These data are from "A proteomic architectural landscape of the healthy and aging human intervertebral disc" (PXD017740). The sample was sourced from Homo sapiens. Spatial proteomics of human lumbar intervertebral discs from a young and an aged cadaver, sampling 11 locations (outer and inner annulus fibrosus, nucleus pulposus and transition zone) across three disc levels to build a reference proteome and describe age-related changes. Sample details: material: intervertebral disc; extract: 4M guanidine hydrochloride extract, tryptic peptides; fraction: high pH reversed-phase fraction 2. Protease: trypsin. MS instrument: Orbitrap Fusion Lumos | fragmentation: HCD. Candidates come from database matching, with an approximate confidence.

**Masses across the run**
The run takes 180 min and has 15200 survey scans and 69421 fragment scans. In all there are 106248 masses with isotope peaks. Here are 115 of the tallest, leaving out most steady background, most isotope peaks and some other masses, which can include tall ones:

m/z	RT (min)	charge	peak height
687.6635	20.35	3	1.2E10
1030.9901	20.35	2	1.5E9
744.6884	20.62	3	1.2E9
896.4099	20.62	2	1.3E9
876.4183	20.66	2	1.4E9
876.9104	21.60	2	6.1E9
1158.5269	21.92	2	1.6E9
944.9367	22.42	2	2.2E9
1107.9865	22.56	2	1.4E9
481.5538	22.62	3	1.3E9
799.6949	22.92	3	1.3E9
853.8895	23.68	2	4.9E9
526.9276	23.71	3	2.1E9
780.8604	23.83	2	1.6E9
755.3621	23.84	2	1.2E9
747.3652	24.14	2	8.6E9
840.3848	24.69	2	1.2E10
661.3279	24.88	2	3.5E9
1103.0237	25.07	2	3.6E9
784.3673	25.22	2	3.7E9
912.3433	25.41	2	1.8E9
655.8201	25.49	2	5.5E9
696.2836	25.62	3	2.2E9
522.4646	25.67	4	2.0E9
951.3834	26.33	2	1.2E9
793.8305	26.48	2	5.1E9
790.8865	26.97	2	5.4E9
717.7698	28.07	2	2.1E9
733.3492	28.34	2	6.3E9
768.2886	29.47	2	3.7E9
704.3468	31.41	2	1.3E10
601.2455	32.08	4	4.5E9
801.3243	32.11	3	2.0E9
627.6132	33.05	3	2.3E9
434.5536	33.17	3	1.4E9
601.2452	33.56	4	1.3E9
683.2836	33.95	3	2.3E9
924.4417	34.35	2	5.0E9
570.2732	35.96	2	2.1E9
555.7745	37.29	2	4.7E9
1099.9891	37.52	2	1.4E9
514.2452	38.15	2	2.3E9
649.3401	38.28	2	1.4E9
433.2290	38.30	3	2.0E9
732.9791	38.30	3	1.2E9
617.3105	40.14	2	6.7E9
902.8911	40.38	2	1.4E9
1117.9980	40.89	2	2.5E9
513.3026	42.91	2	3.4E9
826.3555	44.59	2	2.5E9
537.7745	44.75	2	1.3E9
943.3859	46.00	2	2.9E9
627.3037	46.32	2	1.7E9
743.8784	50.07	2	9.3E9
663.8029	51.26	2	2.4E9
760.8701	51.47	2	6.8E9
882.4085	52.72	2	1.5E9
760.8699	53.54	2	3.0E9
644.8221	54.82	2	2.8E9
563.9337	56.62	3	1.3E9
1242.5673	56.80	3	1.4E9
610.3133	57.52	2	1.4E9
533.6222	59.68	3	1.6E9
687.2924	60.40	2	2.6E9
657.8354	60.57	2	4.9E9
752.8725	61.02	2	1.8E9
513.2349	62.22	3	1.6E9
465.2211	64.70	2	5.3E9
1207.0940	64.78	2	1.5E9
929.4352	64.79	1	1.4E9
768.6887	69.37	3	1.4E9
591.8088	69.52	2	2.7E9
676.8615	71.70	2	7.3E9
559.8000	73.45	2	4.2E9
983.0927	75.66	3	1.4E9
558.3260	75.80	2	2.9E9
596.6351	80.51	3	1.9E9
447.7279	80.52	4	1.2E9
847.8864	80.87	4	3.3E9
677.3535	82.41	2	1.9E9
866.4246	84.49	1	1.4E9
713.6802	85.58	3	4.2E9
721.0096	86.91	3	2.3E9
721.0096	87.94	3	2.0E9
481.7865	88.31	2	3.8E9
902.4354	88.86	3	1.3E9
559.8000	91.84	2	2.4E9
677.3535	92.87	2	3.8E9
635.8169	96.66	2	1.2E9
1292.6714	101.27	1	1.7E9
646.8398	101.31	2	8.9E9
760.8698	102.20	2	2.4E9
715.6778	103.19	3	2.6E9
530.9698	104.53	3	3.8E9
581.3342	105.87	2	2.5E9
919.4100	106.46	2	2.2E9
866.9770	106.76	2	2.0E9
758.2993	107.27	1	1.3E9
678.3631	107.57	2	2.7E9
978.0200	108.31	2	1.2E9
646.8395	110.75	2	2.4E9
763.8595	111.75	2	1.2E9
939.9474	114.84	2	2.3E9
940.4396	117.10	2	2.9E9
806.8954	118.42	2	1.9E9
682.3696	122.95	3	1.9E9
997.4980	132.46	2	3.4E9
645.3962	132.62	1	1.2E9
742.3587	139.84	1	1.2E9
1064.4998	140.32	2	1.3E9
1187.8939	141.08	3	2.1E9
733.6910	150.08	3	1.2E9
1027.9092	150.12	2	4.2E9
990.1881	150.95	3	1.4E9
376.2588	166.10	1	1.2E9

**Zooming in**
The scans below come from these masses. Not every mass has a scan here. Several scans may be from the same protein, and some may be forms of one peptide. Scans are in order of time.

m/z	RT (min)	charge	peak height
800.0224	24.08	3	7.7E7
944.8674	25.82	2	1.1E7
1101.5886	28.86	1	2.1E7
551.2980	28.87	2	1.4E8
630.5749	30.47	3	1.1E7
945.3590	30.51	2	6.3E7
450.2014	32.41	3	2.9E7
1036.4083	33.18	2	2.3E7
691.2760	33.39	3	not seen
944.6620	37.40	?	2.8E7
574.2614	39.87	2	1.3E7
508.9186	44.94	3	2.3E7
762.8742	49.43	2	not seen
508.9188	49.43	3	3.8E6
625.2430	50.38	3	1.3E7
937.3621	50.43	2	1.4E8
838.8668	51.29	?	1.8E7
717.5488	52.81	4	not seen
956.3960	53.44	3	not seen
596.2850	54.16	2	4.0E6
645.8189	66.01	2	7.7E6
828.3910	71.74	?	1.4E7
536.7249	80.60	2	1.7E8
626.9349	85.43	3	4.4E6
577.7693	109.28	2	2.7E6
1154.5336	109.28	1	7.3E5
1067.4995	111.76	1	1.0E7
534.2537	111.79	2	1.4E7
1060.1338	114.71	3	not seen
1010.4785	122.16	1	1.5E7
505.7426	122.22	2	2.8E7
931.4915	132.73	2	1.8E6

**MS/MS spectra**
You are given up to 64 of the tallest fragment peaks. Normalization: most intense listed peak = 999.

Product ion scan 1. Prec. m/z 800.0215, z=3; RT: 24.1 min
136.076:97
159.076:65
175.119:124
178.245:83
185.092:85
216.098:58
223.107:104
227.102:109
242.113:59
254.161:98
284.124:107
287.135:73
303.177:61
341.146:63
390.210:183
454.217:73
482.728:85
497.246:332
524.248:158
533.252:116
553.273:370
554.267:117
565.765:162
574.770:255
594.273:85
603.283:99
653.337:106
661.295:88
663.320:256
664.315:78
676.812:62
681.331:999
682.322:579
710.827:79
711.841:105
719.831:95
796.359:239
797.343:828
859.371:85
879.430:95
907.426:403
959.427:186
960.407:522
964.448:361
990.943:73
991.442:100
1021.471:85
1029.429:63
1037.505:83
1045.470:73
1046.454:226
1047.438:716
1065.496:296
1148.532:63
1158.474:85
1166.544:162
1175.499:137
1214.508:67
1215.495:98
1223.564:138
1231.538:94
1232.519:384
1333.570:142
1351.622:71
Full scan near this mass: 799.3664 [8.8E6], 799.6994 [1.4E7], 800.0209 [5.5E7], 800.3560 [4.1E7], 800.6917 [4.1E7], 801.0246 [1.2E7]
Annotated peaks: [(175.119, "y1+"), (303.177, "y2+"), (390.210, "y3+"), (553.273, "y4+"), (682.322, "y5+"), (797.343, "y6+"), (960.407, "y7+"), (1047.438, "y8+"), (1175.499, "y9+"), (1232.519, "y10+"), (1333.570, "y11+"), (859.371, "y15++"), (254.161, "b2+"), (497.246, "b5+"), (681.331, "b7+"), (907.426, "b9+"), (454.217, "b9++"), (964.448, "b10+"), (482.728, "b10++"), (1065.496, "b11+"), (533.252, "b11++"), (1166.544, "b12+"), (1223.564, "b13+"), (1351.622, "b14+"), (719.831, "b15++"), (1029.429, "y8-H2O+"), (1158.474, "y9-NH3+"), (1214.508, "y10-H2O+"), (1215.495, "y10-NH3+"), (663.320, "b7-H2O+"), (524.248, "b11-H2O++"), (1148.532, "b12-H2O+"), (574.770, "b12-H2O++"), (603.283, "b13-H2O++"), (710.827, "b15-H2O++"), (653.337, "a7+"), (879.430, "a9+"), (1037.505, "a11+"), (159.076, "internal GT"), (185.092, "internal PS"), (216.098, "internal QS"), (227.102, "internal EP"), (284.124, "internal GEP"), (287.135, "internal TGQ"), (341.146, "internal PGGE"), (136.076, "immonium Y")]
Top candidate: RPGGEPSPEGTTGQSYN[+0.9840]Q[+0.9840]YSQR
Conf.: 98%

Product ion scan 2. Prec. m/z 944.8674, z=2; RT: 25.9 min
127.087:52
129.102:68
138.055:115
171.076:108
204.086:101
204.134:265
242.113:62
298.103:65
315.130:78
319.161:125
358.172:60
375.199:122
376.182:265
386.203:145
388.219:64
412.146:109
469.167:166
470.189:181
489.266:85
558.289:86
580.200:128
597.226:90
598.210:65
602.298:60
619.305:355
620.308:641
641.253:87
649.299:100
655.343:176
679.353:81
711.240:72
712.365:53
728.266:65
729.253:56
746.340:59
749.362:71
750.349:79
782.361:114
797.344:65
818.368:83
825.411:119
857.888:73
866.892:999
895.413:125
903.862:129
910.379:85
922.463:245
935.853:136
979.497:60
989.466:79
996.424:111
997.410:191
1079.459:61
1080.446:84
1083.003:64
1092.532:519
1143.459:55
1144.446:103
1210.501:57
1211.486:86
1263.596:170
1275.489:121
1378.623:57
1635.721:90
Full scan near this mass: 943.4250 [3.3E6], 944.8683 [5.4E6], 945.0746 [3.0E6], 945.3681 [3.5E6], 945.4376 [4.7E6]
Annotated peaks: [(204.134, "y2+"), (319.161, "y3+"), (376.182, "y4+"), (489.266, "y5+"), (649.299, "y6+"), (750.349, "y7+"), (910.379, "y8+"), (997.410, "y9+"), (1144.446, "y10+"), (1275.489, "y11+"), (315.130, "b3+"), (129.102, "y1-H2O+"), (358.172, "y4-H2O+"), (1080.446, "y10-CH4SO+"), (1211.486, "y11-CH4SO+"), (298.103, "b3-NH3+"), (412.146, "b4-NH3+"), (469.167, "b5-NH3+"), (597.226, "b6-NH3+"), (728.266, "b7-NH3+"), (935.853, "prec-H2O++")]
Top candidate: QGENGQMM[+15.9949]SC[+57.0215]TC[+57.0215]LGN[+0.9840]GK
Conf.: 98%

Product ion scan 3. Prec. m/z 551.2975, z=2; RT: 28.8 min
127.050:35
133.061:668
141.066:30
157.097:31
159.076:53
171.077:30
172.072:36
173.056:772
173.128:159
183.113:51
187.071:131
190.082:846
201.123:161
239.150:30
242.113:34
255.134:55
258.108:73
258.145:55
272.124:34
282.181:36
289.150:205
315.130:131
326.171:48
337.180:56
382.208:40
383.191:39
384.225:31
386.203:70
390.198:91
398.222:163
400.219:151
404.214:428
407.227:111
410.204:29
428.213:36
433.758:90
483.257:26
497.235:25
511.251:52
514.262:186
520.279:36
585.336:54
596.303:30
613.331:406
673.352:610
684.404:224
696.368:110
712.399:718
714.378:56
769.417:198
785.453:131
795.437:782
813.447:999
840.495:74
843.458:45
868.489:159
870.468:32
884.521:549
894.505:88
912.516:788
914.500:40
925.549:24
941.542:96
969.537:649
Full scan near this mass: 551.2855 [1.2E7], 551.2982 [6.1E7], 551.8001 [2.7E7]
Annotated peaks: [(133.061, "y1+"), (190.082, "y2+"), (289.150, "y3+"), (390.198, "y4+"), (514.262, "b4+"), (613.331, "b5+"), (712.399, "b6+"), (813.447, "b7+"), (407.227, "b7++"), (912.516, "b8+"), (969.537, "b9+"), (172.072, "y2-H2O+"), (173.056, "y2-NH3+"), (272.124, "y3-NH3+"), (239.150, "b2-NH3+"), (497.235, "b4-NH3+"), (596.303, "b5-NH3+"), (795.437, "b7-H2O+"), (398.222, "b7-H2O++"), (894.505, "b8-H2O+"), (585.336, "a5+"), (684.404, "a6+"), (785.453, "a7+"), (884.521, "a8+"), (941.542, "a9+"), (157.097, "internal VG"), (173.128, "internal VT-CO"), (183.113, "internal VT-H2O"), (201.123, "internal VT"), (258.145, "internal TVG")]
Top candidate: VREEVVTVGN
Conf.: 99%

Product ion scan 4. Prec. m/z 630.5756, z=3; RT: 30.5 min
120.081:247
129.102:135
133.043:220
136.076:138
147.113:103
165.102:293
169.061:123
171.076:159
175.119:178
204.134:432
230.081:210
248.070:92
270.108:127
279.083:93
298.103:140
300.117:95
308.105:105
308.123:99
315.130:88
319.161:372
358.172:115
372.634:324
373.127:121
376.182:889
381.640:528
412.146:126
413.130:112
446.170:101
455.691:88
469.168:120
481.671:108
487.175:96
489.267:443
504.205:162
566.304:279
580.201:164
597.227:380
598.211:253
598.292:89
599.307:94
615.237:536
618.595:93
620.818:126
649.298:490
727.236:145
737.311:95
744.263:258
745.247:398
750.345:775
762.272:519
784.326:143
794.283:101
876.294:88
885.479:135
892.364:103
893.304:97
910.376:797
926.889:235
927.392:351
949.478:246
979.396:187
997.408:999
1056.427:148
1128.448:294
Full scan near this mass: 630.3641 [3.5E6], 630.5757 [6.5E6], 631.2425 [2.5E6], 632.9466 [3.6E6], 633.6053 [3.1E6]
Compared with scan 2, the neutral mass is about 0.98 Da heavier. Shared peaks include scan 2's y2+, y3+, y4+, y5+, y6+, y7+, y8+ and y9+.
Annotated peaks: [(147.113, "y1+"), (204.134, "y2+"), (319.161, "y3+"), (376.182, "y4+"), (489.267, "y5+"), (649.298, "y6+"), (750.345, "y7+"), (910.376, "y8+"), (455.691, "y8++"), (997.408, "y9+"), (1128.448, "y10+"), (315.130, "b3+"), (487.175, "b5+"), (615.237, "b6+"), (762.272, "b7+"), (129.102, "y1-H2O+"), (358.172, "y4-H2O+"), (892.364, "y8-H2O+"), (979.396, "y9-H2O+"), (169.061, "b2-NH3+"), (298.103, "b3-NH3+"), (412.146, "b4-H2O+"), (413.130, "b4-NH3+"), (469.168, "b5-H2O+"), (597.227, "b6-H2O+"), (598.211, "b6-NH3+"), (744.263, "b7-H2O+"), (745.247, "b7-NH3+"), (876.294, "b8-NH3+"), (248.070, "internal SC[+57.0215]"), (279.083, "internal M[+15.9949]M"), (446.170, "internal C[+57.0215]LGN[+0.9840]"), (133.043, "immonium C(cam)")]
Top candidate: QGEN[+0.9840]GQM[+15.9949]MSC[+57.0215]TC[+57.0215]LGN[+0.9840]GK
Conf.: 95%

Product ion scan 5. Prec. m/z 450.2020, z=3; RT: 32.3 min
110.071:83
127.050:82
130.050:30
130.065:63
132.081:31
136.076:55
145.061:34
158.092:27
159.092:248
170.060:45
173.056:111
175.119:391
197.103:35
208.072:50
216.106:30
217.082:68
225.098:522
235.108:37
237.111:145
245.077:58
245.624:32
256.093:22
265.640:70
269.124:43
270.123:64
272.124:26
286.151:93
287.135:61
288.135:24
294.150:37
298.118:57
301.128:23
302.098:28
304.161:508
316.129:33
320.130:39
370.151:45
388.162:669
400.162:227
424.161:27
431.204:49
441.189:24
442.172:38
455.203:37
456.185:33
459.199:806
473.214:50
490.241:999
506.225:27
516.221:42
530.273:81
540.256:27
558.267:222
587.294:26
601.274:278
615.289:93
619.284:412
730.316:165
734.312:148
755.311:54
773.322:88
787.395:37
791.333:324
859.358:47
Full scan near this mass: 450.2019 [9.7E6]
Annotated peaks: [(175.119, "y1+"), (304.161, "y2+"), (490.241, "y3+"), (245.624, "y3++"), (619.284, "y4+"), (734.312, "y5+"), (791.333, "y6+"), (225.098, "b2+"), (388.162, "b3+"), (459.199, "b4+"), (558.267, "b5+"), (615.289, "b6+"), (730.316, "b7+"), (859.358, "b8+"), (158.092, "y1-NH3+"), (286.151, "y2-H2O+"), (287.135, "y2-NH3+"), (473.214, "y3-NH3+"), (237.111, "y3-NH3++"), (601.274, "y4-H2O+"), (773.322, "y6-H2O+"), (370.151, "b3-H2O+"), (441.189, "b4-H2O+"), (540.256, "b5-H2O+"), (197.103, "a2+"), (431.204, "a4+"), (530.273, "a5+"), (587.294, "a6+"), (145.061, "internal GD-CO"), (173.056, "internal GD"), (217.082, "internal DE-CO"), (235.108, "internal YA"), (245.077, "internal DE"), (272.124, "internal VGD"), (288.135, "internal EW-CO"), (298.118, "internal EW-H2O"), (301.128, "internal HY"), (302.098, "internal GDE"), (316.129, "internal EW"), (110.071, "immonium H"), (136.076, "immonium Y"), (159.092, "immonium W")]
Top candidate: SHYAVGDEWER
Conf.: 99%

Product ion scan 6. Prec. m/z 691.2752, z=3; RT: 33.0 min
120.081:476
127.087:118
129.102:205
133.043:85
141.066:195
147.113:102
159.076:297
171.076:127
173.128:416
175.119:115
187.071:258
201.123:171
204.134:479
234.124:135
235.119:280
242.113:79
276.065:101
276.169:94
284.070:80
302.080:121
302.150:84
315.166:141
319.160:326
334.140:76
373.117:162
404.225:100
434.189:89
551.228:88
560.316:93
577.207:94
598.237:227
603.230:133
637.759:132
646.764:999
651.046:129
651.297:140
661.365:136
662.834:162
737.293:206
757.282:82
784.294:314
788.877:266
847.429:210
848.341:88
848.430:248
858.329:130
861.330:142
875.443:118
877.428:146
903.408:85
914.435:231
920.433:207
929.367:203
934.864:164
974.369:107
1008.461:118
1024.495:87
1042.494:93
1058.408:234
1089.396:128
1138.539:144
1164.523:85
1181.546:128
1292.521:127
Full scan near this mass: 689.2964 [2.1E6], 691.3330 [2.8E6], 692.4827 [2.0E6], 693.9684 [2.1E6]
Annotated peaks: [(147.113, "y1+"), (204.134, "y2+"), (319.160, "y3+"), (434.189, "y4+"), (757.282, "y6+"), (858.329, "y7+"), (929.367, "y8+"), (1058.408, "y9+"), (598.237, "y10++"), (1292.521, "y11+"), (646.764, "y11++"), (784.294, "y13++"), (187.071, "b2+"), (334.140, "b3+"), (129.102, "y1-H2O+"), (637.759, "y11-H2O++"), (861.330, "y14-NH3++"), (159.076, "a2+"), (235.119, "internal PH"), (276.065, "internal C[+57.0215]D"), (373.117, "internal C[+57.0215]DP"), (120.081, "immonium F"), (133.043, "immonium C(cam)")]
Top candidate: GEFK[+43.0058]C[+57.0215]DPHEATC[+57.0215]YDDGK
Conf.: 90%

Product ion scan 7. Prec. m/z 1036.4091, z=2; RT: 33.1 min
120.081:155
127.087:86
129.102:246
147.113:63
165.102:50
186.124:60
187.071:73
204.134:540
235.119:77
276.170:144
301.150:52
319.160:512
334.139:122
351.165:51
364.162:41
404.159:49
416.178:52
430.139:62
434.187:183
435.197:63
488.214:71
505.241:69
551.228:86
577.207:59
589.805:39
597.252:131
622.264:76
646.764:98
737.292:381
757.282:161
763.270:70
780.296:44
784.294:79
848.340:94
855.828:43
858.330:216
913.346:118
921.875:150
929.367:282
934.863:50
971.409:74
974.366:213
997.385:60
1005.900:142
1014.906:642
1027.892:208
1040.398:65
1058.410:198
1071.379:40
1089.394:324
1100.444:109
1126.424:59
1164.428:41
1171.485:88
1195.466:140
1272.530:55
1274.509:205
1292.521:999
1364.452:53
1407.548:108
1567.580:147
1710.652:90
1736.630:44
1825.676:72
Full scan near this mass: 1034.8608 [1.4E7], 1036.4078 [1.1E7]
The same neutral mass as scan 6, at another charge and at about the same time. Shared peaks include that scan's y4+, y6+, y7+, y8+, y9+, y11+, y11++ and y13++.
Annotated peaks: [(147.113, "y1+"), (204.134, "y2+"), (319.160, "y3+"), (434.187, "y4+"), (597.252, "y5+"), (757.282, "y6+"), (858.330, "y7+"), (929.367, "y8+"), (1058.410, "y9+"), (1195.466, "y10+"), (1292.521, "y11+"), (646.764, "y11++"), (1407.548, "y12+"), (1567.580, "y13+"), (784.294, "y13++"), (187.071, "b2+"), (334.139, "b3+"), (505.241, "b4+"), (780.296, "b6+"), (129.102, "y1-H2O+"), (186.124, "y2-H2O+"), (301.150, "y3-H2O+"), (416.178, "y4-H2O+"), (1040.398, "y9-H2O+"), (1274.509, "y11-H2O+"), (488.214, "b4-NH3+"), (763.270, "b6-NH3+"), (997.385, "b8-NH3+"), (1126.424, "b9-NH3+"), (1736.630, "b14-NH3+"), (1027.892, "prec-NH3++"), (235.119, "internal PH"), (364.162, "internal PHE"), (435.197, "internal PHEA"), (120.081, "immonium F")]
Top candidate: GEFK[+43.0058]C[+57.0215]DPHEATC[+57.0215]YDDGK
Conf.: 85%

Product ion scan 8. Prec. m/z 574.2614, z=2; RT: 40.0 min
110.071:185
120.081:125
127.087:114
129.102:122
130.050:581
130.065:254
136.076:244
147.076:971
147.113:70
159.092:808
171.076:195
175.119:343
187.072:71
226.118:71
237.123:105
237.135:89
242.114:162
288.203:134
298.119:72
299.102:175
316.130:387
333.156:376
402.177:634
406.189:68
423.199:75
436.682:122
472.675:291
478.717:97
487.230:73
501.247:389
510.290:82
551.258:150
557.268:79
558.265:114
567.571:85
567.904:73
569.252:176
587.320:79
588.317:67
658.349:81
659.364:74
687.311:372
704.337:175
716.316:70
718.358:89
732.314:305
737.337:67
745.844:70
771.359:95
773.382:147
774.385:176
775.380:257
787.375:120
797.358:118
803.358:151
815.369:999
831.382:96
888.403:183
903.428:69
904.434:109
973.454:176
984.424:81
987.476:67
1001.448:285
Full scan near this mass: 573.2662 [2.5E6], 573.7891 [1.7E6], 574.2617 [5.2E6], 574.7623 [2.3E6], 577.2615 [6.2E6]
Annotated peaks: [(147.076, "y1+"), (333.156, "y2+"), (402.177, "b3+"), (501.247, "b4+"), (558.265, "b5+"), (687.311, "b6+"), (815.369, "b7+"), (1001.448, "b8+"), (130.050, "y1-NH3+"), (316.130, "y2-NH3+"), (797.358, "b7-H2O+"), (984.424, "b8-NH3+"), (237.123, "a2+"), (787.375, "a7+"), (973.454, "a8+"), (187.072, "internal GE"), (237.135, "internal HV"), (423.199, "internal HVGE"), (110.071, "immonium H"), (136.076, "immonium Y"), (159.092, "immonium W")]
Top candidate: TYHVGEQWQ
Conf.: 99%

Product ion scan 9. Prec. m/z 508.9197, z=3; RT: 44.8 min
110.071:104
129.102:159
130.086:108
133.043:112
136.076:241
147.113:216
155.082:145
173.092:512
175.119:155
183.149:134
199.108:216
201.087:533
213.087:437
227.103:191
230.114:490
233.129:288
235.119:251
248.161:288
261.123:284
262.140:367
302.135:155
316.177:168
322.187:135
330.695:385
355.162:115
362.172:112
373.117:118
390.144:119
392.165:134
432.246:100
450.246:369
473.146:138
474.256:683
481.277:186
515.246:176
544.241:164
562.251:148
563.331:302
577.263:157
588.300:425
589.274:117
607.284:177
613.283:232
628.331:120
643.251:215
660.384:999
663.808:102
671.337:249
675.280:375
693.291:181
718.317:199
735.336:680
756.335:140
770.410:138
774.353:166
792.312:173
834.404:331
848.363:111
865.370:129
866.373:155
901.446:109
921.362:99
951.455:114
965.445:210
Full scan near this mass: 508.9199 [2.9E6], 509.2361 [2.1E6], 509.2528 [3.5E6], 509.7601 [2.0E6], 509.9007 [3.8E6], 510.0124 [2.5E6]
Annotated peaks: [(175.119, "y1+"), (322.187, "y2+"), (450.246, "y3+"), (563.331, "y4+"), (660.384, "y5+"), (330.695, "y5++"), (235.119, "b2+"), (607.284, "b6+"), (865.370, "b8+"), (901.446, "y7-NH3+"), (316.177, "b3-H2O+"), (589.274, "b6-H2O+"), (718.317, "b7-H2O+"), (110.071, "immonium H")]
Top candidate: HPVGTDEEPLQFR
Conf.: 99%

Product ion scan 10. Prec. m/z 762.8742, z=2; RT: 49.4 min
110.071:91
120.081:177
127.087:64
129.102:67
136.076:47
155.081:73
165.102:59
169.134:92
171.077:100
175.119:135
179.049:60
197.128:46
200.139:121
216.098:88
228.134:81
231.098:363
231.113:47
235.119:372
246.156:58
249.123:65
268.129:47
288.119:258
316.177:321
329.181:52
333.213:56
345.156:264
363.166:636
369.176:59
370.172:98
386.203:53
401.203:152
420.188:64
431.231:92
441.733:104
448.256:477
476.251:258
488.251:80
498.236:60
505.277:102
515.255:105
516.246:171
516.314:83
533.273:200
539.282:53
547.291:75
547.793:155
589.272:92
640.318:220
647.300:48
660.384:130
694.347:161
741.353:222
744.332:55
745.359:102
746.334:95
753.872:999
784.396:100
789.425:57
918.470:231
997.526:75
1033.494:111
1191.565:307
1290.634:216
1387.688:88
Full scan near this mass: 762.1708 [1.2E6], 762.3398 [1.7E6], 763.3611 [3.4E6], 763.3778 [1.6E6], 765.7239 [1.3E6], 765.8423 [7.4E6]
Same neutral mass as scan 9, at another charge, but 5 min later. The peaks in common include scan 9's b2+, y1+ and y5+.
Annotated peaks: [(175.119, "y1+"), (660.384, "y5+"), (789.425, "y6+"), (918.470, "y7+"), (1033.494, "y8+"), (1191.565, "y10+"), (1290.634, "y11+"), (1387.688, "y12+"), (694.347, "y12++"), (235.119, "b2+"), (316.177, "b3-H2O+"), (589.272, "b6-H2O+"), (753.872, "prec-H2O++"), (110.071, "immonium H"), (120.081, "immonium F")]
Top candidate: HPVGTDEEPLQFR
Conf.: 99%

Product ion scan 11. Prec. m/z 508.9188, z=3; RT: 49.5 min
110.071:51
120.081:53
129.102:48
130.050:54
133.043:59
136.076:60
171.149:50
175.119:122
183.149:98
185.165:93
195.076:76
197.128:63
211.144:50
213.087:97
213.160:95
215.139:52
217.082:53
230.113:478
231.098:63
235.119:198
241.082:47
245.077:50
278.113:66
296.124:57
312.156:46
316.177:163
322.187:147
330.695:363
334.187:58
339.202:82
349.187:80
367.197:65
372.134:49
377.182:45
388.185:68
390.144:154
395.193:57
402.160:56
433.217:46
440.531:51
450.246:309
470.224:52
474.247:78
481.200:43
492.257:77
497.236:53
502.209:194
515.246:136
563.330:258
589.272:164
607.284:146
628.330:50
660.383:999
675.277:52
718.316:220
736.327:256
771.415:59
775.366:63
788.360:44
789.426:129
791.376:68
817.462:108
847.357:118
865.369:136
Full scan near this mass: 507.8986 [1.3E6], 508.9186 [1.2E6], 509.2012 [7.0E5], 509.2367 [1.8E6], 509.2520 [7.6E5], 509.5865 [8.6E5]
The same neutral mass as scan 10, in a different charge state and at about the same time. Recurring here: scan 10's b2+, y1+, y5+ and y6+.
Annotated peaks: [(175.119, "y1+"), (322.187, "y2+"), (450.246, "y3+"), (563.330, "y4+"), (660.383, "y5+"), (330.695, "y5++"), (789.426, "y6+"), (235.119, "b2+"), (334.187, "b3+"), (492.257, "b5+"), (607.284, "b6+"), (736.327, "b7+"), (865.369, "b8+"), (433.217, "y3-NH3+"), (771.415, "y6-H2O+"), (316.177, "b3-H2O+"), (474.247, "b5-H2O+"), (589.272, "b6-H2O+"), (718.316, "b7-H2O+"), (847.357, "b8-H2O+"), (183.149, "internal PL-CO"), (197.128, "internal PV"), (211.144, "internal PL"), (217.082, "internal TD"), (245.077, "internal DE"), (339.202, "internal PLQ"), (470.224, "internal PVGTD"), (110.071, "immonium H"), (120.081, "immonium F")]
Top candidate: HPVGTDEEPLQFR
Conf.: 99%

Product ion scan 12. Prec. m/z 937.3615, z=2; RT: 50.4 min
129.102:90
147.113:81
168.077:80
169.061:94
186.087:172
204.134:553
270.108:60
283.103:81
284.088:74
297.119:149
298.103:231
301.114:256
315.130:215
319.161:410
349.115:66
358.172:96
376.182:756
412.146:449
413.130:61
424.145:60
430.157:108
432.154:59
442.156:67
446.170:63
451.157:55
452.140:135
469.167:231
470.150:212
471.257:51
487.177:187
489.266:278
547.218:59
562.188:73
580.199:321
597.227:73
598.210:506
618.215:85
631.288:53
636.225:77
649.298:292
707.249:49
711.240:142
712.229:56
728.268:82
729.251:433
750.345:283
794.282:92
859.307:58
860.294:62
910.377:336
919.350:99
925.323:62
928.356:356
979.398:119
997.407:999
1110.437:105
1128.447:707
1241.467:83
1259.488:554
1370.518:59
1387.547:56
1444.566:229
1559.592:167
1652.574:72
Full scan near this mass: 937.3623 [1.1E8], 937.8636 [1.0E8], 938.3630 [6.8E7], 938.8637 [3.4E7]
Against scan 2, this peptide measures about 15.01 Da lighter. Shared peaks include scan 2's y2+, y3+, y4+, y5+, y6+, y7+, y8+ and y9+.
Annotated peaks: [(147.113, "y1+"), (204.134, "y2+"), (319.161, "y3+"), (376.182, "y4+"), (489.266, "y5+"), (649.298, "y6+"), (750.345, "y7+"), (910.377, "y8+"), (997.407, "y9+"), (1128.447, "y10+"), (1259.488, "y11+"), (1387.547, "y12+"), (1444.566, "y13+"), (1559.592, "y14+"), (186.087, "b2+"), (315.130, "b3+"), (430.157, "b4+"), (487.177, "b5+"), (129.102, "y1-H2O+"), (358.172, "y4-H2O+"), (979.398, "y9-H2O+"), (1110.437, "y10-H2O+"), (1241.467, "y11-H2O+"), (1370.518, "y12-NH3+"), (168.077, "b2-H2O+"), (169.061, "b2-NH3+"), (297.119, "b3-H2O+"), (298.103, "b3-NH3+"), (412.146, "b4-H2O+"), (413.130, "b4-NH3+"), (469.167, "b5-H2O+"), (470.150, "b5-NH3+"), (597.227, "b6-H2O+"), (598.210, "b6-NH3+"), (728.268, "b7-H2O+"), (729.251, "b7-NH3+"), (859.307, "b8-H2O+"), (860.294, "b8-NH3+"), (1652.574, "b15-H2O+"), (928.356, "prec-H2O++"), (301.114, "internal N[+0.9840]GQ"), (349.115, "internal SC[+57.0215]T"), (432.154, "internal N[+0.9840]GQM"), (446.170, "internal C[+57.0215]LGN[+0.9840]")]
Top candidate: QGEN[+0.9840]GQMMSC[+57.0215]TC[+57.0215]LGN[+0.9840]GK
Conf.: 99%

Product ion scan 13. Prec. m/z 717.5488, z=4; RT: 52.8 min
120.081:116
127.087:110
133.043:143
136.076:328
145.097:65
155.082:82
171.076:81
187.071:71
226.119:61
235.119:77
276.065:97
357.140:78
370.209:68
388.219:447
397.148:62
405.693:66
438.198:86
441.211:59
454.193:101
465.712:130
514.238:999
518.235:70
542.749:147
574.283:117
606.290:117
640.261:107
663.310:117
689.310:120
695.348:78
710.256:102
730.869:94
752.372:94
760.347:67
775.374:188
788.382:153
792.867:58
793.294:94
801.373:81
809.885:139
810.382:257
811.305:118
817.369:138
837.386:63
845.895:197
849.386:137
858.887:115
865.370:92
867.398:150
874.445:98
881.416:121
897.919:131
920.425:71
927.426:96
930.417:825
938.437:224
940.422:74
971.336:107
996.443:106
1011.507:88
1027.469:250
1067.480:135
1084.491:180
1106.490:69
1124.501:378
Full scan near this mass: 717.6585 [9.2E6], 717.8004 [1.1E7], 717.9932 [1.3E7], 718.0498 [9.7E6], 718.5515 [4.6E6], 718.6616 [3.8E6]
Annotated peaks: [(775.374, "y6+"), (874.445, "y7+"), (1011.507, "y8+"), (752.372, "y12++"), (809.885, "y13++"), (867.398, "y14++"), (276.065, "b2+"), (710.256, "b6+"), (811.305, "b7+"), (971.336, "b8+"), (801.373, "y13-NH3++"), (858.887, "y14-NH3++"), (940.422, "y15-NH3++"), (793.294, "b7-H2O+"), (397.148, "b7-H2O++"), (133.043, "a1+"), (136.076, "immonium Y"), (810.382, "y13++ 13C")]
Top candidate: C[+57.0215]DPHEATC[+57.0215]YDDGK[+43.0058]TYHVGEQWQK
Conf.: 35%

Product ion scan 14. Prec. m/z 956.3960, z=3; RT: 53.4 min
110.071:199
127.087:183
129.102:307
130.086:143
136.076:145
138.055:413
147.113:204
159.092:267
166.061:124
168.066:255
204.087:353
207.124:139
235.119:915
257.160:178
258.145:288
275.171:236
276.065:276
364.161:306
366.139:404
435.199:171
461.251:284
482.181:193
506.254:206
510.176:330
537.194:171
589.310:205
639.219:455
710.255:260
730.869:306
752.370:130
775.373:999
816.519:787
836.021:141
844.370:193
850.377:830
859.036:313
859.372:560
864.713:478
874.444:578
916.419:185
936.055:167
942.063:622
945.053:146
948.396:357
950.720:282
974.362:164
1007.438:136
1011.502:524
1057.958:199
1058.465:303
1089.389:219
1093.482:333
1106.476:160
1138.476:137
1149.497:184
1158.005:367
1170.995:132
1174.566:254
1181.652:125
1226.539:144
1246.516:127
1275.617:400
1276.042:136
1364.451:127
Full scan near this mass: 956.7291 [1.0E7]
Annotated peaks: [(147.113, "y1+"), (275.171, "y2+"), (461.251, "y3+"), (589.310, "y4+"), (775.373, "y6+"), (874.444, "y7+"), (1011.502, "y8+"), (506.254, "y8++"), (1174.566, "y9+"), (1275.617, "y10+"), (752.370, "y12++"), (864.713, "y21+++"), (276.065, "b2+"), (510.176, "b4+"), (639.219, "b5+"), (710.255, "b6+"), (1364.451, "b11+"), (129.102, "y1-H2O+"), (130.086, "y1-NH3+"), (257.160, "y2-H2O+"), (258.145, "y2-NH3+"), (1106.476, "y18-NH3++"), (1170.995, "y19-NH3++"), (482.181, "a4+"), (950.720, "prec-NH3+++"), (364.161, "internal PHE"), (435.199, "internal PHEA"), (110.071, "immonium H"), (136.076, "immonium Y"), (159.092, "immonium W")]
Top candidate: C[+57.0215]DPHEATC[+57.0215]YDDGK[+43.0058]TYHVGEQWQK
Conf.: 85%

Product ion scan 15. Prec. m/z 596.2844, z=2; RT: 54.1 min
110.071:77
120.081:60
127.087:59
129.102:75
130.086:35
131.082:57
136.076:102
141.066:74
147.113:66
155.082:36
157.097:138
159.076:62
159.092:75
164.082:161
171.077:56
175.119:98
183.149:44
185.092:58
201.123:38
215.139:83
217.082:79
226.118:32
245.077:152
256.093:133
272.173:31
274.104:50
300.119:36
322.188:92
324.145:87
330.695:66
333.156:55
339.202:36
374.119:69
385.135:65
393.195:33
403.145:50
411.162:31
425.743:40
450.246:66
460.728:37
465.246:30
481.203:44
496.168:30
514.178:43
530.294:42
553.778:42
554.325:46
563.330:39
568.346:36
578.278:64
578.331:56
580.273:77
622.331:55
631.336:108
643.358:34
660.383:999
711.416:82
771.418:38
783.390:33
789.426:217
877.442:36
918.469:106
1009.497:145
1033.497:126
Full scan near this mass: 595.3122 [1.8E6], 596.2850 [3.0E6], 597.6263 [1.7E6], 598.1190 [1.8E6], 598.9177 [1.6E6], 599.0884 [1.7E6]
Compared with scan 10, this peptide measures about 333.18 Da lighter. The peaks in common include that scan's y1+, y5+, y6+, y7+ and y8+.
Annotated peaks: [(175.119, "y1+"), (322.188, "y2+"), (450.246, "y3+"), (563.330, "y4+"), (660.383, "y5+"), (330.695, "y5++"), (789.426, "y6+"), (918.469, "y7+"), (1033.497, "y8+"), (159.076, "b2+"), (274.104, "b3+"), (403.145, "b4+"), (643.358, "y5-NH3+"), (771.418, "y6-H2O+"), (141.066, "b2-H2O+"), (256.093, "b3-H2O+"), (385.135, "b4-H2O+"), (514.178, "b5-H2O+"), (131.082, "a2+"), (217.082, "internal TD"), (245.077, "internal DE"), (339.202, "internal PLQ"), (374.119, "internal DEE"), (120.081, "immonium F")]
Top candidate: GTDEEPLQFR
Conf.: 99%

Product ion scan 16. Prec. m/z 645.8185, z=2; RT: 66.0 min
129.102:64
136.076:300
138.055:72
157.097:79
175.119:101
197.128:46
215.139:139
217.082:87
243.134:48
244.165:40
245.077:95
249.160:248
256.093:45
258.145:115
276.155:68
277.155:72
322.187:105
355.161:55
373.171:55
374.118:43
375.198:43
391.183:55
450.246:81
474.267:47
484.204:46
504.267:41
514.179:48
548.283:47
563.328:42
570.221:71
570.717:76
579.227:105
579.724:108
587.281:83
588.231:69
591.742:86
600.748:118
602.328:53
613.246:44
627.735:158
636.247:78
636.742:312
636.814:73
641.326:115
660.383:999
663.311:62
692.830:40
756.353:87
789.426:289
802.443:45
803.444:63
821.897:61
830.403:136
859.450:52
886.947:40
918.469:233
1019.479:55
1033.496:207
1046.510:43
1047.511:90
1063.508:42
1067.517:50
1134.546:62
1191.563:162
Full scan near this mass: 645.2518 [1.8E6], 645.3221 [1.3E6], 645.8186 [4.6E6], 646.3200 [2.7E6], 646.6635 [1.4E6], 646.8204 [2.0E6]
Against scan 15, the neutral mass is about 99.07 Da heavier. Recurring here: that scan's y1+, y2+, y3+, y4+, y5+, y6+, y7+ and y8+. Shifted by that mass: scan 15's b2+ to 258.145 (b3+ here), b3+ to 373.171 (b4+ here).
Annotated peaks: [(175.119, "y1+"), (322.187, "y2+"), (450.246, "y3+"), (563.328, "y4+"), (660.383, "y5+"), (789.426, "y6+"), (918.469, "y7+"), (1033.496, "y8+"), (1134.546, "y9+"), (1191.563, "y10+"), (157.097, "b2+"), (258.145, "b3+"), (373.171, "b4+"), (587.281, "y10-H2O++"), (355.161, "b4-H2O+"), (484.204, "b5-H2O+"), (613.246, "b6-H2O+"), (129.102, "a2+"), (636.814, "prec-H2O++"), (217.082, "internal TD"), (245.077, "internal DE"), (374.118, "internal DEE")]
Top candidate: VGTDEEPLQFR
Conf.: 99%

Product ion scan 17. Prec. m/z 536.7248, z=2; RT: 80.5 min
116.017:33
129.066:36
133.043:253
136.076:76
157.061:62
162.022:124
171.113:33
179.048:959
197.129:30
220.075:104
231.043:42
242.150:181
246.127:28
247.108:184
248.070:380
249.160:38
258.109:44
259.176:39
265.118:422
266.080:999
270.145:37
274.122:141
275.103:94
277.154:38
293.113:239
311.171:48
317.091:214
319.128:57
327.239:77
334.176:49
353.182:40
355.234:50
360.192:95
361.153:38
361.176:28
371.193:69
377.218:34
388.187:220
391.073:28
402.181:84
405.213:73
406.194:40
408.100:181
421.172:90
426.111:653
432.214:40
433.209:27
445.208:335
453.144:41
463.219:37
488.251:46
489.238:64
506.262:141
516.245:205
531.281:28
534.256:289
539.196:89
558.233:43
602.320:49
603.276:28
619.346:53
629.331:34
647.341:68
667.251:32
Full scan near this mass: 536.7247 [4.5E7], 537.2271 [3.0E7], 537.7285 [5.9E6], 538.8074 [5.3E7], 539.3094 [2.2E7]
Annotated peaks: [(179.048, "y1+"), (266.080, "y2+"), (426.111, "y3+"), (539.196, "y4+"), (667.251, "y6+"), (293.113, "b2+"), (406.194, "b3+"), (463.219, "b4+"), (534.256, "b5+"), (647.341, "b6+"), (248.070, "y2-H2O+"), (408.100, "y3-H2O+"), (275.103, "b2-H2O+"), (388.187, "b3-H2O+"), (445.208, "b4-H2O+"), (516.245, "b5-H2O+"), (629.331, "b6-H2O+"), (265.118, "a2+"), (506.262, "a5+"), (619.346, "a6+"), (129.066, "internal GA"), (171.113, "internal LG"), (242.150, "internal LGA"), (246.127, "internal IC[+57.0215]-CO"), (249.160, "internal YL-CO"), (274.122, "internal IC[+57.0215]"), (277.154, "internal YL"), (334.176, "internal YLG"), (355.234, "internal LGAI"), (361.153, "internal IC[+57.0215]S"), (402.181, "internal GAIC[+57.0215]"), (405.213, "internal YLGA"), (133.043, "immonium C(cam)"), (136.076, "immonium Y")]
Top candidate: EYLGAIC[+57.0215]SC[+57.0215]
Conf.: 99%

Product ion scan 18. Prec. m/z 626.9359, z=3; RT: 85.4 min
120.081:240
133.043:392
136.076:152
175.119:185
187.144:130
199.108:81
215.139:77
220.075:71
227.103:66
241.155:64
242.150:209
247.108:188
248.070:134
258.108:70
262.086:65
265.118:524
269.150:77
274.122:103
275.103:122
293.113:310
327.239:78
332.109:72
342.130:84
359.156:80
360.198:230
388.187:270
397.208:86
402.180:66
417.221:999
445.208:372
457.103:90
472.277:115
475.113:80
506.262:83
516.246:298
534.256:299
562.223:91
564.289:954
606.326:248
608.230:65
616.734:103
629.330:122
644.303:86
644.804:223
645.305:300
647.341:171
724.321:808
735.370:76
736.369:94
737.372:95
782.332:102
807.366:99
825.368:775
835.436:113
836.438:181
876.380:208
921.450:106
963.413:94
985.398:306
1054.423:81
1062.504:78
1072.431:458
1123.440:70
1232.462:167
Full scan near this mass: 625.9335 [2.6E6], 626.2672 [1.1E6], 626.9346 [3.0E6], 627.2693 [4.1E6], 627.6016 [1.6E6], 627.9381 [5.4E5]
Relative to scan 17, this peptide measures about 806.35 Da heavier. Shared peaks include scan 17's b2+, b5+ and b6+. Shifted by that mass: that scan's y1+ to 985.398 (y8+ here), y2+ to 1072.431 (y9+ here), y3+ to 1232.462 (y10+ here).
Annotated peaks: [(175.119, "y1+"), (360.198, "y3+"), (417.221, "y4+"), (564.289, "y5+"), (724.321, "y6+"), (825.368, "y7+"), (985.398, "y8+"), (1072.431, "y9+"), (1232.462, "y10+"), (616.734, "y10++"), (293.113, "b2+"), (534.256, "b5+"), (647.341, "b6+"), (807.366, "b7+"), (275.103, "b2-H2O+"), (388.187, "b3-H2O+"), (445.208, "b4-H2O+"), (516.246, "b5-H2O+"), (629.330, "b6-H2O+"), (265.118, "a2+"), (506.262, "a5+"), (220.075, "internal C[+57.0215]S-CO"), (242.150, "internal LGA"), (248.070, "internal C[+57.0215]S"), (262.086, "internal C[+57.0215]T"), (274.122, "internal IC[+57.0215]"), (402.180, "internal GAIC[+57.0215]"), (120.081, "immonium F"), (133.043, "immonium C(cam)"), (136.076, "immonium Y")]
Top candidate: EYLGAIC[+57.0215]SC[+57.0215]TC[+57.0215]FGGQR
Conf.: 99%

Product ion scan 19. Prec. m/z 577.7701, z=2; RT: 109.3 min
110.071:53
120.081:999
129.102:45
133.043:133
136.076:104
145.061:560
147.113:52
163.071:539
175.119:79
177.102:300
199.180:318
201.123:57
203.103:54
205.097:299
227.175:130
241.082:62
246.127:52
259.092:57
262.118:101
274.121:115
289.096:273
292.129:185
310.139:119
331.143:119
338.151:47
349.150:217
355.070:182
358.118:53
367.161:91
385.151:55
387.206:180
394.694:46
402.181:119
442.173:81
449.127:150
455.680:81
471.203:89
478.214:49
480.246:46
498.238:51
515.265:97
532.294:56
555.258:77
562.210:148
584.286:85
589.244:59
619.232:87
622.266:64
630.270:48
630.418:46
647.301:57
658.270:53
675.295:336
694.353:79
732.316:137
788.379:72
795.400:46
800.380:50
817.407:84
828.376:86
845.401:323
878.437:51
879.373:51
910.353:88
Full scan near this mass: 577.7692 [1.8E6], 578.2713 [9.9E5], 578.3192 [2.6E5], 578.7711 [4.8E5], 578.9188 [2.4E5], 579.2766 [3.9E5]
Annotated peaks: [(163.071, "y2+"), (310.139, "y3+"), (367.161, "y4+"), (480.246, "y5+"), (227.175, "b2+"), (387.206, "b3+"), (515.265, "b4+"), (675.295, "b5+"), (788.379, "b6+"), (845.401, "b7+"), (145.061, "y2-H2O+"), (292.129, "y3-H2O+"), (349.150, "y4-H2O+"), (622.266, "y6-H2O+"), (910.353, "y8-H2O+"), (498.238, "b4-NH3+"), (658.270, "b5-NH3+"), (828.376, "b7-NH3+"), (199.180, "a2+"), (647.301, "a5+"), (817.407, "a7+"), (177.102, "internal GF-CO"), (205.097, "internal GF"), (246.127, "internal LC[+57.0215]-CO"), (262.118, "internal GFG"), (274.121, "internal LC[+57.0215]"), (289.096, "internal C[+57.0215]Q"), (331.143, "internal C[+57.0215]LG"), (402.181, "internal LC[+57.0215]Q"), (449.127, "internal C[+57.0215]QC[+57.0215]"), (478.214, "internal C[+57.0215]LGF"), (562.210, "internal LC[+57.0215]QC[+57.0215]"), (120.081, "immonium F"), (133.043, "immonium C(cam)")]
Top candidate: LLC[+57.0215]QC[+57.0215]LGFGS
Conf.: 99%

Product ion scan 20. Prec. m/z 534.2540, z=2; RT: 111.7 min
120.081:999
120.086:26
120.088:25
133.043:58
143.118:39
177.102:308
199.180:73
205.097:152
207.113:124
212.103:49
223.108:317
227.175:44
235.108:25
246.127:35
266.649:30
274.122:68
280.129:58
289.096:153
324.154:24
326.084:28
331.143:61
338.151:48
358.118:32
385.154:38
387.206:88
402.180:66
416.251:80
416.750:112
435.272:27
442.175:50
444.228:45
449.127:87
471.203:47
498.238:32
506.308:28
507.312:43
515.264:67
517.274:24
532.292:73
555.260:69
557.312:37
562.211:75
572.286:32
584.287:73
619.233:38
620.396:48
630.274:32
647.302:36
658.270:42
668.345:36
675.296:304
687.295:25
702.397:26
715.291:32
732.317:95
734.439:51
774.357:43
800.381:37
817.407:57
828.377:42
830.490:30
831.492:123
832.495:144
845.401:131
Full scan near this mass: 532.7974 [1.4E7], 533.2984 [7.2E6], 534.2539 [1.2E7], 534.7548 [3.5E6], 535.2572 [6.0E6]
Against scan 19, the neutral mass is about 87.03 Da lighter. Recurring here: scan 19's b2+, b3+, b4+, b5+ and b7+. Moved by the same mass: that scan's y3+ to 223.108 (y2+ here), y4+ to 280.129 (y3+ here).
Annotated peaks: [(223.108, "y2+"), (280.129, "y3+"), (227.175, "b2+"), (387.206, "b3+"), (515.264, "b4+"), (675.296, "b5+"), (845.401, "b7+"), (205.097, "y2-H2O+"), (498.238, "b4-NH3+"), (658.270, "b5-NH3+"), (828.377, "b7-NH3+"), (199.180, "a2+"), (647.302, "a5+"), (817.407, "a7+"), (246.127, "internal LC[+57.0215]-CO"), (274.122, "internal LC[+57.0215]"), (289.096, "internal C[+57.0215]Q"), (331.143, "internal C[+57.0215]LG"), (402.180, "internal LC[+57.0215]Q"), (449.127, "internal C[+57.0215]QC[+57.0215]"), (562.211, "internal LC[+57.0215]QC[+57.0215]"), (120.081, "immonium F"), (133.043, "immonium C(cam)")]
Top candidate: LLC[+57.0215]QC[+57.0215]LGFG
Conf.: 99%

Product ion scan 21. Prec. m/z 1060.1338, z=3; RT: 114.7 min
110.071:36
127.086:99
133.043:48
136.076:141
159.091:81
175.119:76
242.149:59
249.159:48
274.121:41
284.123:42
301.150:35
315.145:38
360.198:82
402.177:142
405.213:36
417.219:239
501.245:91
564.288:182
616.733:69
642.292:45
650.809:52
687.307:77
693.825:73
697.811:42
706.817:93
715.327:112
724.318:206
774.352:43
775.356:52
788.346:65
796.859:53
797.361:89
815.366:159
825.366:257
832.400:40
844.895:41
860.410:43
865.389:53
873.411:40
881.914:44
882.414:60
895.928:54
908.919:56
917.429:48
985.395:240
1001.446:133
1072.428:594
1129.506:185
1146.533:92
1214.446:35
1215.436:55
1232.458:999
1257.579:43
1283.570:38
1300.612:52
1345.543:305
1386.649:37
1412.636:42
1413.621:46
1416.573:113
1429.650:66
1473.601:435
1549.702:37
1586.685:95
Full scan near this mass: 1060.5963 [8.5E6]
Relative to scan 18, this peptide measures about 1299.59 Da heavier. Recurring here: that scan's y4+, y5+, y6+, y7+, y8+, y9+, y10+ and y10++.
Annotated peaks: [(175.119, "y1+"), (360.198, "y3+"), (417.219, "y4+"), (564.288, "y5+"), (724.318, "y6+"), (825.366, "y7+"), (985.395, "y8+"), (1072.428, "y9+"), (1232.458, "y10+"), (616.733, "y10++"), (1345.543, "y11+"), (1416.573, "y12+"), (1473.601, "y13+"), (1586.685, "y14+"), (402.177, "b3+"), (501.245, "b4+"), (687.307, "b6+"), (815.366, "b7+"), (1001.446, "b8+"), (1129.506, "b9+"), (1300.612, "b10+"), (650.809, "b10++"), (1429.650, "b11+"), (715.327, "b11++"), (796.859, "b12++"), (881.914, "b14++"), (917.429, "b15++"), (1214.446, "y10-H2O+"), (1215.436, "y10-NH3+"), (797.361, "b7-H2O+"), (1283.570, "b10-NH3+"), (642.292, "b10-NH3++"), (706.817, "b11-NH3++"), (788.346, "b12-NH3++"), (844.895, "b13-NH3++"), (908.919, "b15-NH3++"), (242.149, "internal LGA"), (274.121, "internal IC[+57.0215]"), (301.150, "internal K[+43.0058]E"), (315.145, "internal QW"), (405.213, "internal YLGA"), (110.071, "immonium H"), (133.043, "immonium C(cam)"), (136.076, "immonium Y"), (159.091, "immonium W"), (882.414, "b14++ 13C")]
Top candidate: TYHVGEQWQK[+43.0058]EYLGAIC[+57.0215]SC[+57.0215]TC[+57.0215]FGGQR
Conf.: 90%

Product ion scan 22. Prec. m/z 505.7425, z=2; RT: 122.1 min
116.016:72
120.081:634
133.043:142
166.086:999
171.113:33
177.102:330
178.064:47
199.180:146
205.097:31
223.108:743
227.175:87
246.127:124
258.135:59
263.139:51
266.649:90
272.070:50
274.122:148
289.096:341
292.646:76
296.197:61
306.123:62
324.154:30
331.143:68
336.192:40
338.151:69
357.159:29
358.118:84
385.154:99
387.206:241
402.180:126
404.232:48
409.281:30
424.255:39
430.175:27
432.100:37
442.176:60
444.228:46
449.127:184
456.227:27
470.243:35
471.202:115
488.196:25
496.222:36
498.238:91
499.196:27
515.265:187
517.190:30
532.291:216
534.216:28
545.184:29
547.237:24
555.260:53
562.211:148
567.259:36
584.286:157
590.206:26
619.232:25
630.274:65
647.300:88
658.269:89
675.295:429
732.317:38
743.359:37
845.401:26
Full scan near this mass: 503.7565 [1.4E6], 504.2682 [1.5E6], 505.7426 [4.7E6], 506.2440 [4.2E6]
Against scan 20, this peptide measures about 57.02 Da lighter. The peaks in common include scan 20's b2+, b3+, b4+, b5+ and b7+. Moved by the same mass: that scan's y2+ to 166.086 (y1+ here), y3+ to 223.108 (y2+ here).
Annotated peaks: [(166.086, "y1+"), (223.108, "y2+"), (336.192, "y3+"), (496.222, "y4+"), (227.175, "b2+"), (387.206, "b3+"), (515.265, "b4+"), (675.295, "b5+"), (845.401, "b7+"), (205.097, "y2-H2O+"), (498.238, "b4-NH3+"), (658.269, "b5-NH3+"), (199.180, "a2+"), (647.300, "a5+"), (171.113, "internal LG"), (246.127, "internal LC[+57.0215]-CO"), (274.122, "internal LC[+57.0215]"), (289.096, "internal C[+57.0215]Q"), (331.143, "internal C[+57.0215]LG"), (402.180, "internal LC[+57.0215]Q"), (449.127, "internal C[+57.0215]QC[+57.0215]"), (562.211, "internal LC[+57.0215]QC[+57.0215]"), (120.081, "immonium F"), (133.043, "immonium C(cam)")]
Top candidate: LLC[+57.0215]QC[+57.0215]LGF
Conf.: 99%

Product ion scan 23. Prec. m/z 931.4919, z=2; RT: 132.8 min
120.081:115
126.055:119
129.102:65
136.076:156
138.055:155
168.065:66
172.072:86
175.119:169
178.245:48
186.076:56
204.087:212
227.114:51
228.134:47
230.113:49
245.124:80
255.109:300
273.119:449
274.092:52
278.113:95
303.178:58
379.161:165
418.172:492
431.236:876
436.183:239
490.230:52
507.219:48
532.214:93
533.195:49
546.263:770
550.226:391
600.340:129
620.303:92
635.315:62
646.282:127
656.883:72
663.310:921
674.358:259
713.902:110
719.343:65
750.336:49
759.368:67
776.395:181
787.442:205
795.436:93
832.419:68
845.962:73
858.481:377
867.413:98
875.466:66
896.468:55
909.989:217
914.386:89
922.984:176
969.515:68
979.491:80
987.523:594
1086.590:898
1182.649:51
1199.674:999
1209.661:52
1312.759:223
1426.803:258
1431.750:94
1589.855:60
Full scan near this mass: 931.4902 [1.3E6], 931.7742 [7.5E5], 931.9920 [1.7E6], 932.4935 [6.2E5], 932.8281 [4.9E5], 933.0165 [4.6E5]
Annotated peaks: no assignments
Top candidate: no reliable match

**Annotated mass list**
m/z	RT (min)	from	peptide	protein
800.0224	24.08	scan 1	RPGGEPSPEGTTGQSYN[+0.9840]Q[+0.9840]YSQR	FN1
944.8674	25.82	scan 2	QGENGQMM[+15.9949]SC[+57.0215]TC[+57.0215]LGN[+0.9840]GK	FN1
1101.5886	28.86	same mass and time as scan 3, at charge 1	VREEVVTVGN	FN1
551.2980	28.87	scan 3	VREEVVTVGN	FN1
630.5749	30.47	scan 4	QGEN[+0.9840]GQM[+15.9949]MSC[+57.0215]TC[+57.0215]LGN[+0.9840]GK	FN1
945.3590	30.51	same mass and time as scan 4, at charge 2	QGEN[+0.9840]GQM[+15.9949]MSC[+57.0215]TC[+57.0215]LGN[+0.9840]GK	FN1
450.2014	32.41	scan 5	SHYAVGDEWER	FN1
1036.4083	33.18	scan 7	GEFK[+43.0058]C[+57.0215]DPHEATC[+57.0215]YDDGK	FN1
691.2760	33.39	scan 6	GEFK[+43.0058]C[+57.0215]DPHEATC[+57.0215]YDDGK	FN1
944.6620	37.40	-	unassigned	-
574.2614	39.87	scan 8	TYHVGEQWQ	FN1
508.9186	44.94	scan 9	HPVGTDEEPLQFR	FN1
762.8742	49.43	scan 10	HPVGTDEEPLQFR	FN1
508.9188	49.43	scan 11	HPVGTDEEPLQFR	FN1
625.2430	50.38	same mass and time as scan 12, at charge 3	QGEN[+0.9840]GQMMSC[+57.0215]TC[+57.0215]LGN[+0.9840]GK	FN1
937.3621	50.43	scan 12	QGEN[+0.9840]GQMMSC[+57.0215]TC[+57.0215]LGN[+0.9840]GK	FN1
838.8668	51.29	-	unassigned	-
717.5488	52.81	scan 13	C[+57.0215]DPHEATC[+57.0215]YDDGK[+43.0058]TYHVGEQWQK (only a guess)	FN1, if the peptide is right
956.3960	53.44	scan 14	C[+57.0215]DPHEATC[+57.0215]YDDGK[+43.0058]TYHVGEQWQK	FN1
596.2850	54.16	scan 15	GTDEEPLQFR	FN1
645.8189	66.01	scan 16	VGTDEEPLQFR	FN1
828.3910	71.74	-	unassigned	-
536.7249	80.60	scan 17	EYLGAIC[+57.0215]SC[+57.0215]	FN1
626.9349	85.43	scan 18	EYLGAIC[+57.0215]SC[+57.0215]TC[+57.0215]FGGQR	FN1
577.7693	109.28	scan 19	LLC[+57.0215]QC[+57.0215]LGFGS	FN1
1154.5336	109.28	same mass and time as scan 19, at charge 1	LLC[+57.0215]QC[+57.0215]LGFGS	FN1
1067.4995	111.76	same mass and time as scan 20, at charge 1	LLC[+57.0215]QC[+57.0215]LGFG	FN1
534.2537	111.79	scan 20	LLC[+57.0215]QC[+57.0215]LGFG	FN1
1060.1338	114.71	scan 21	TYHVGEQWQK[+43.0058]EYLGAIC[+57.0215]SC[+57.0215]TC[+57.0215]FGGQR	FN1
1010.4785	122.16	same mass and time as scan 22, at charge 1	LLC[+57.0215]QC[+57.0215]LGF	FN1
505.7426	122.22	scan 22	LLC[+57.0215]QC[+57.0215]LGF	FN1
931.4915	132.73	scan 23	unassigned	-

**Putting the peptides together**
- Scans 1, 2, 3, 4, 5, 6, 7, 8, 9, 10, 11, 12, 14, 15, 16, 17, 18, 19, 20, 21 and 22: 16 peptides of Fibronectin (FN1, P02751). These scans cover residues 2228-2240, 2274-2283, 2304-2314, 2322-2331, 2358-2417 and 2426-2447 of its 2477 residues. Scan 13 may belong here too.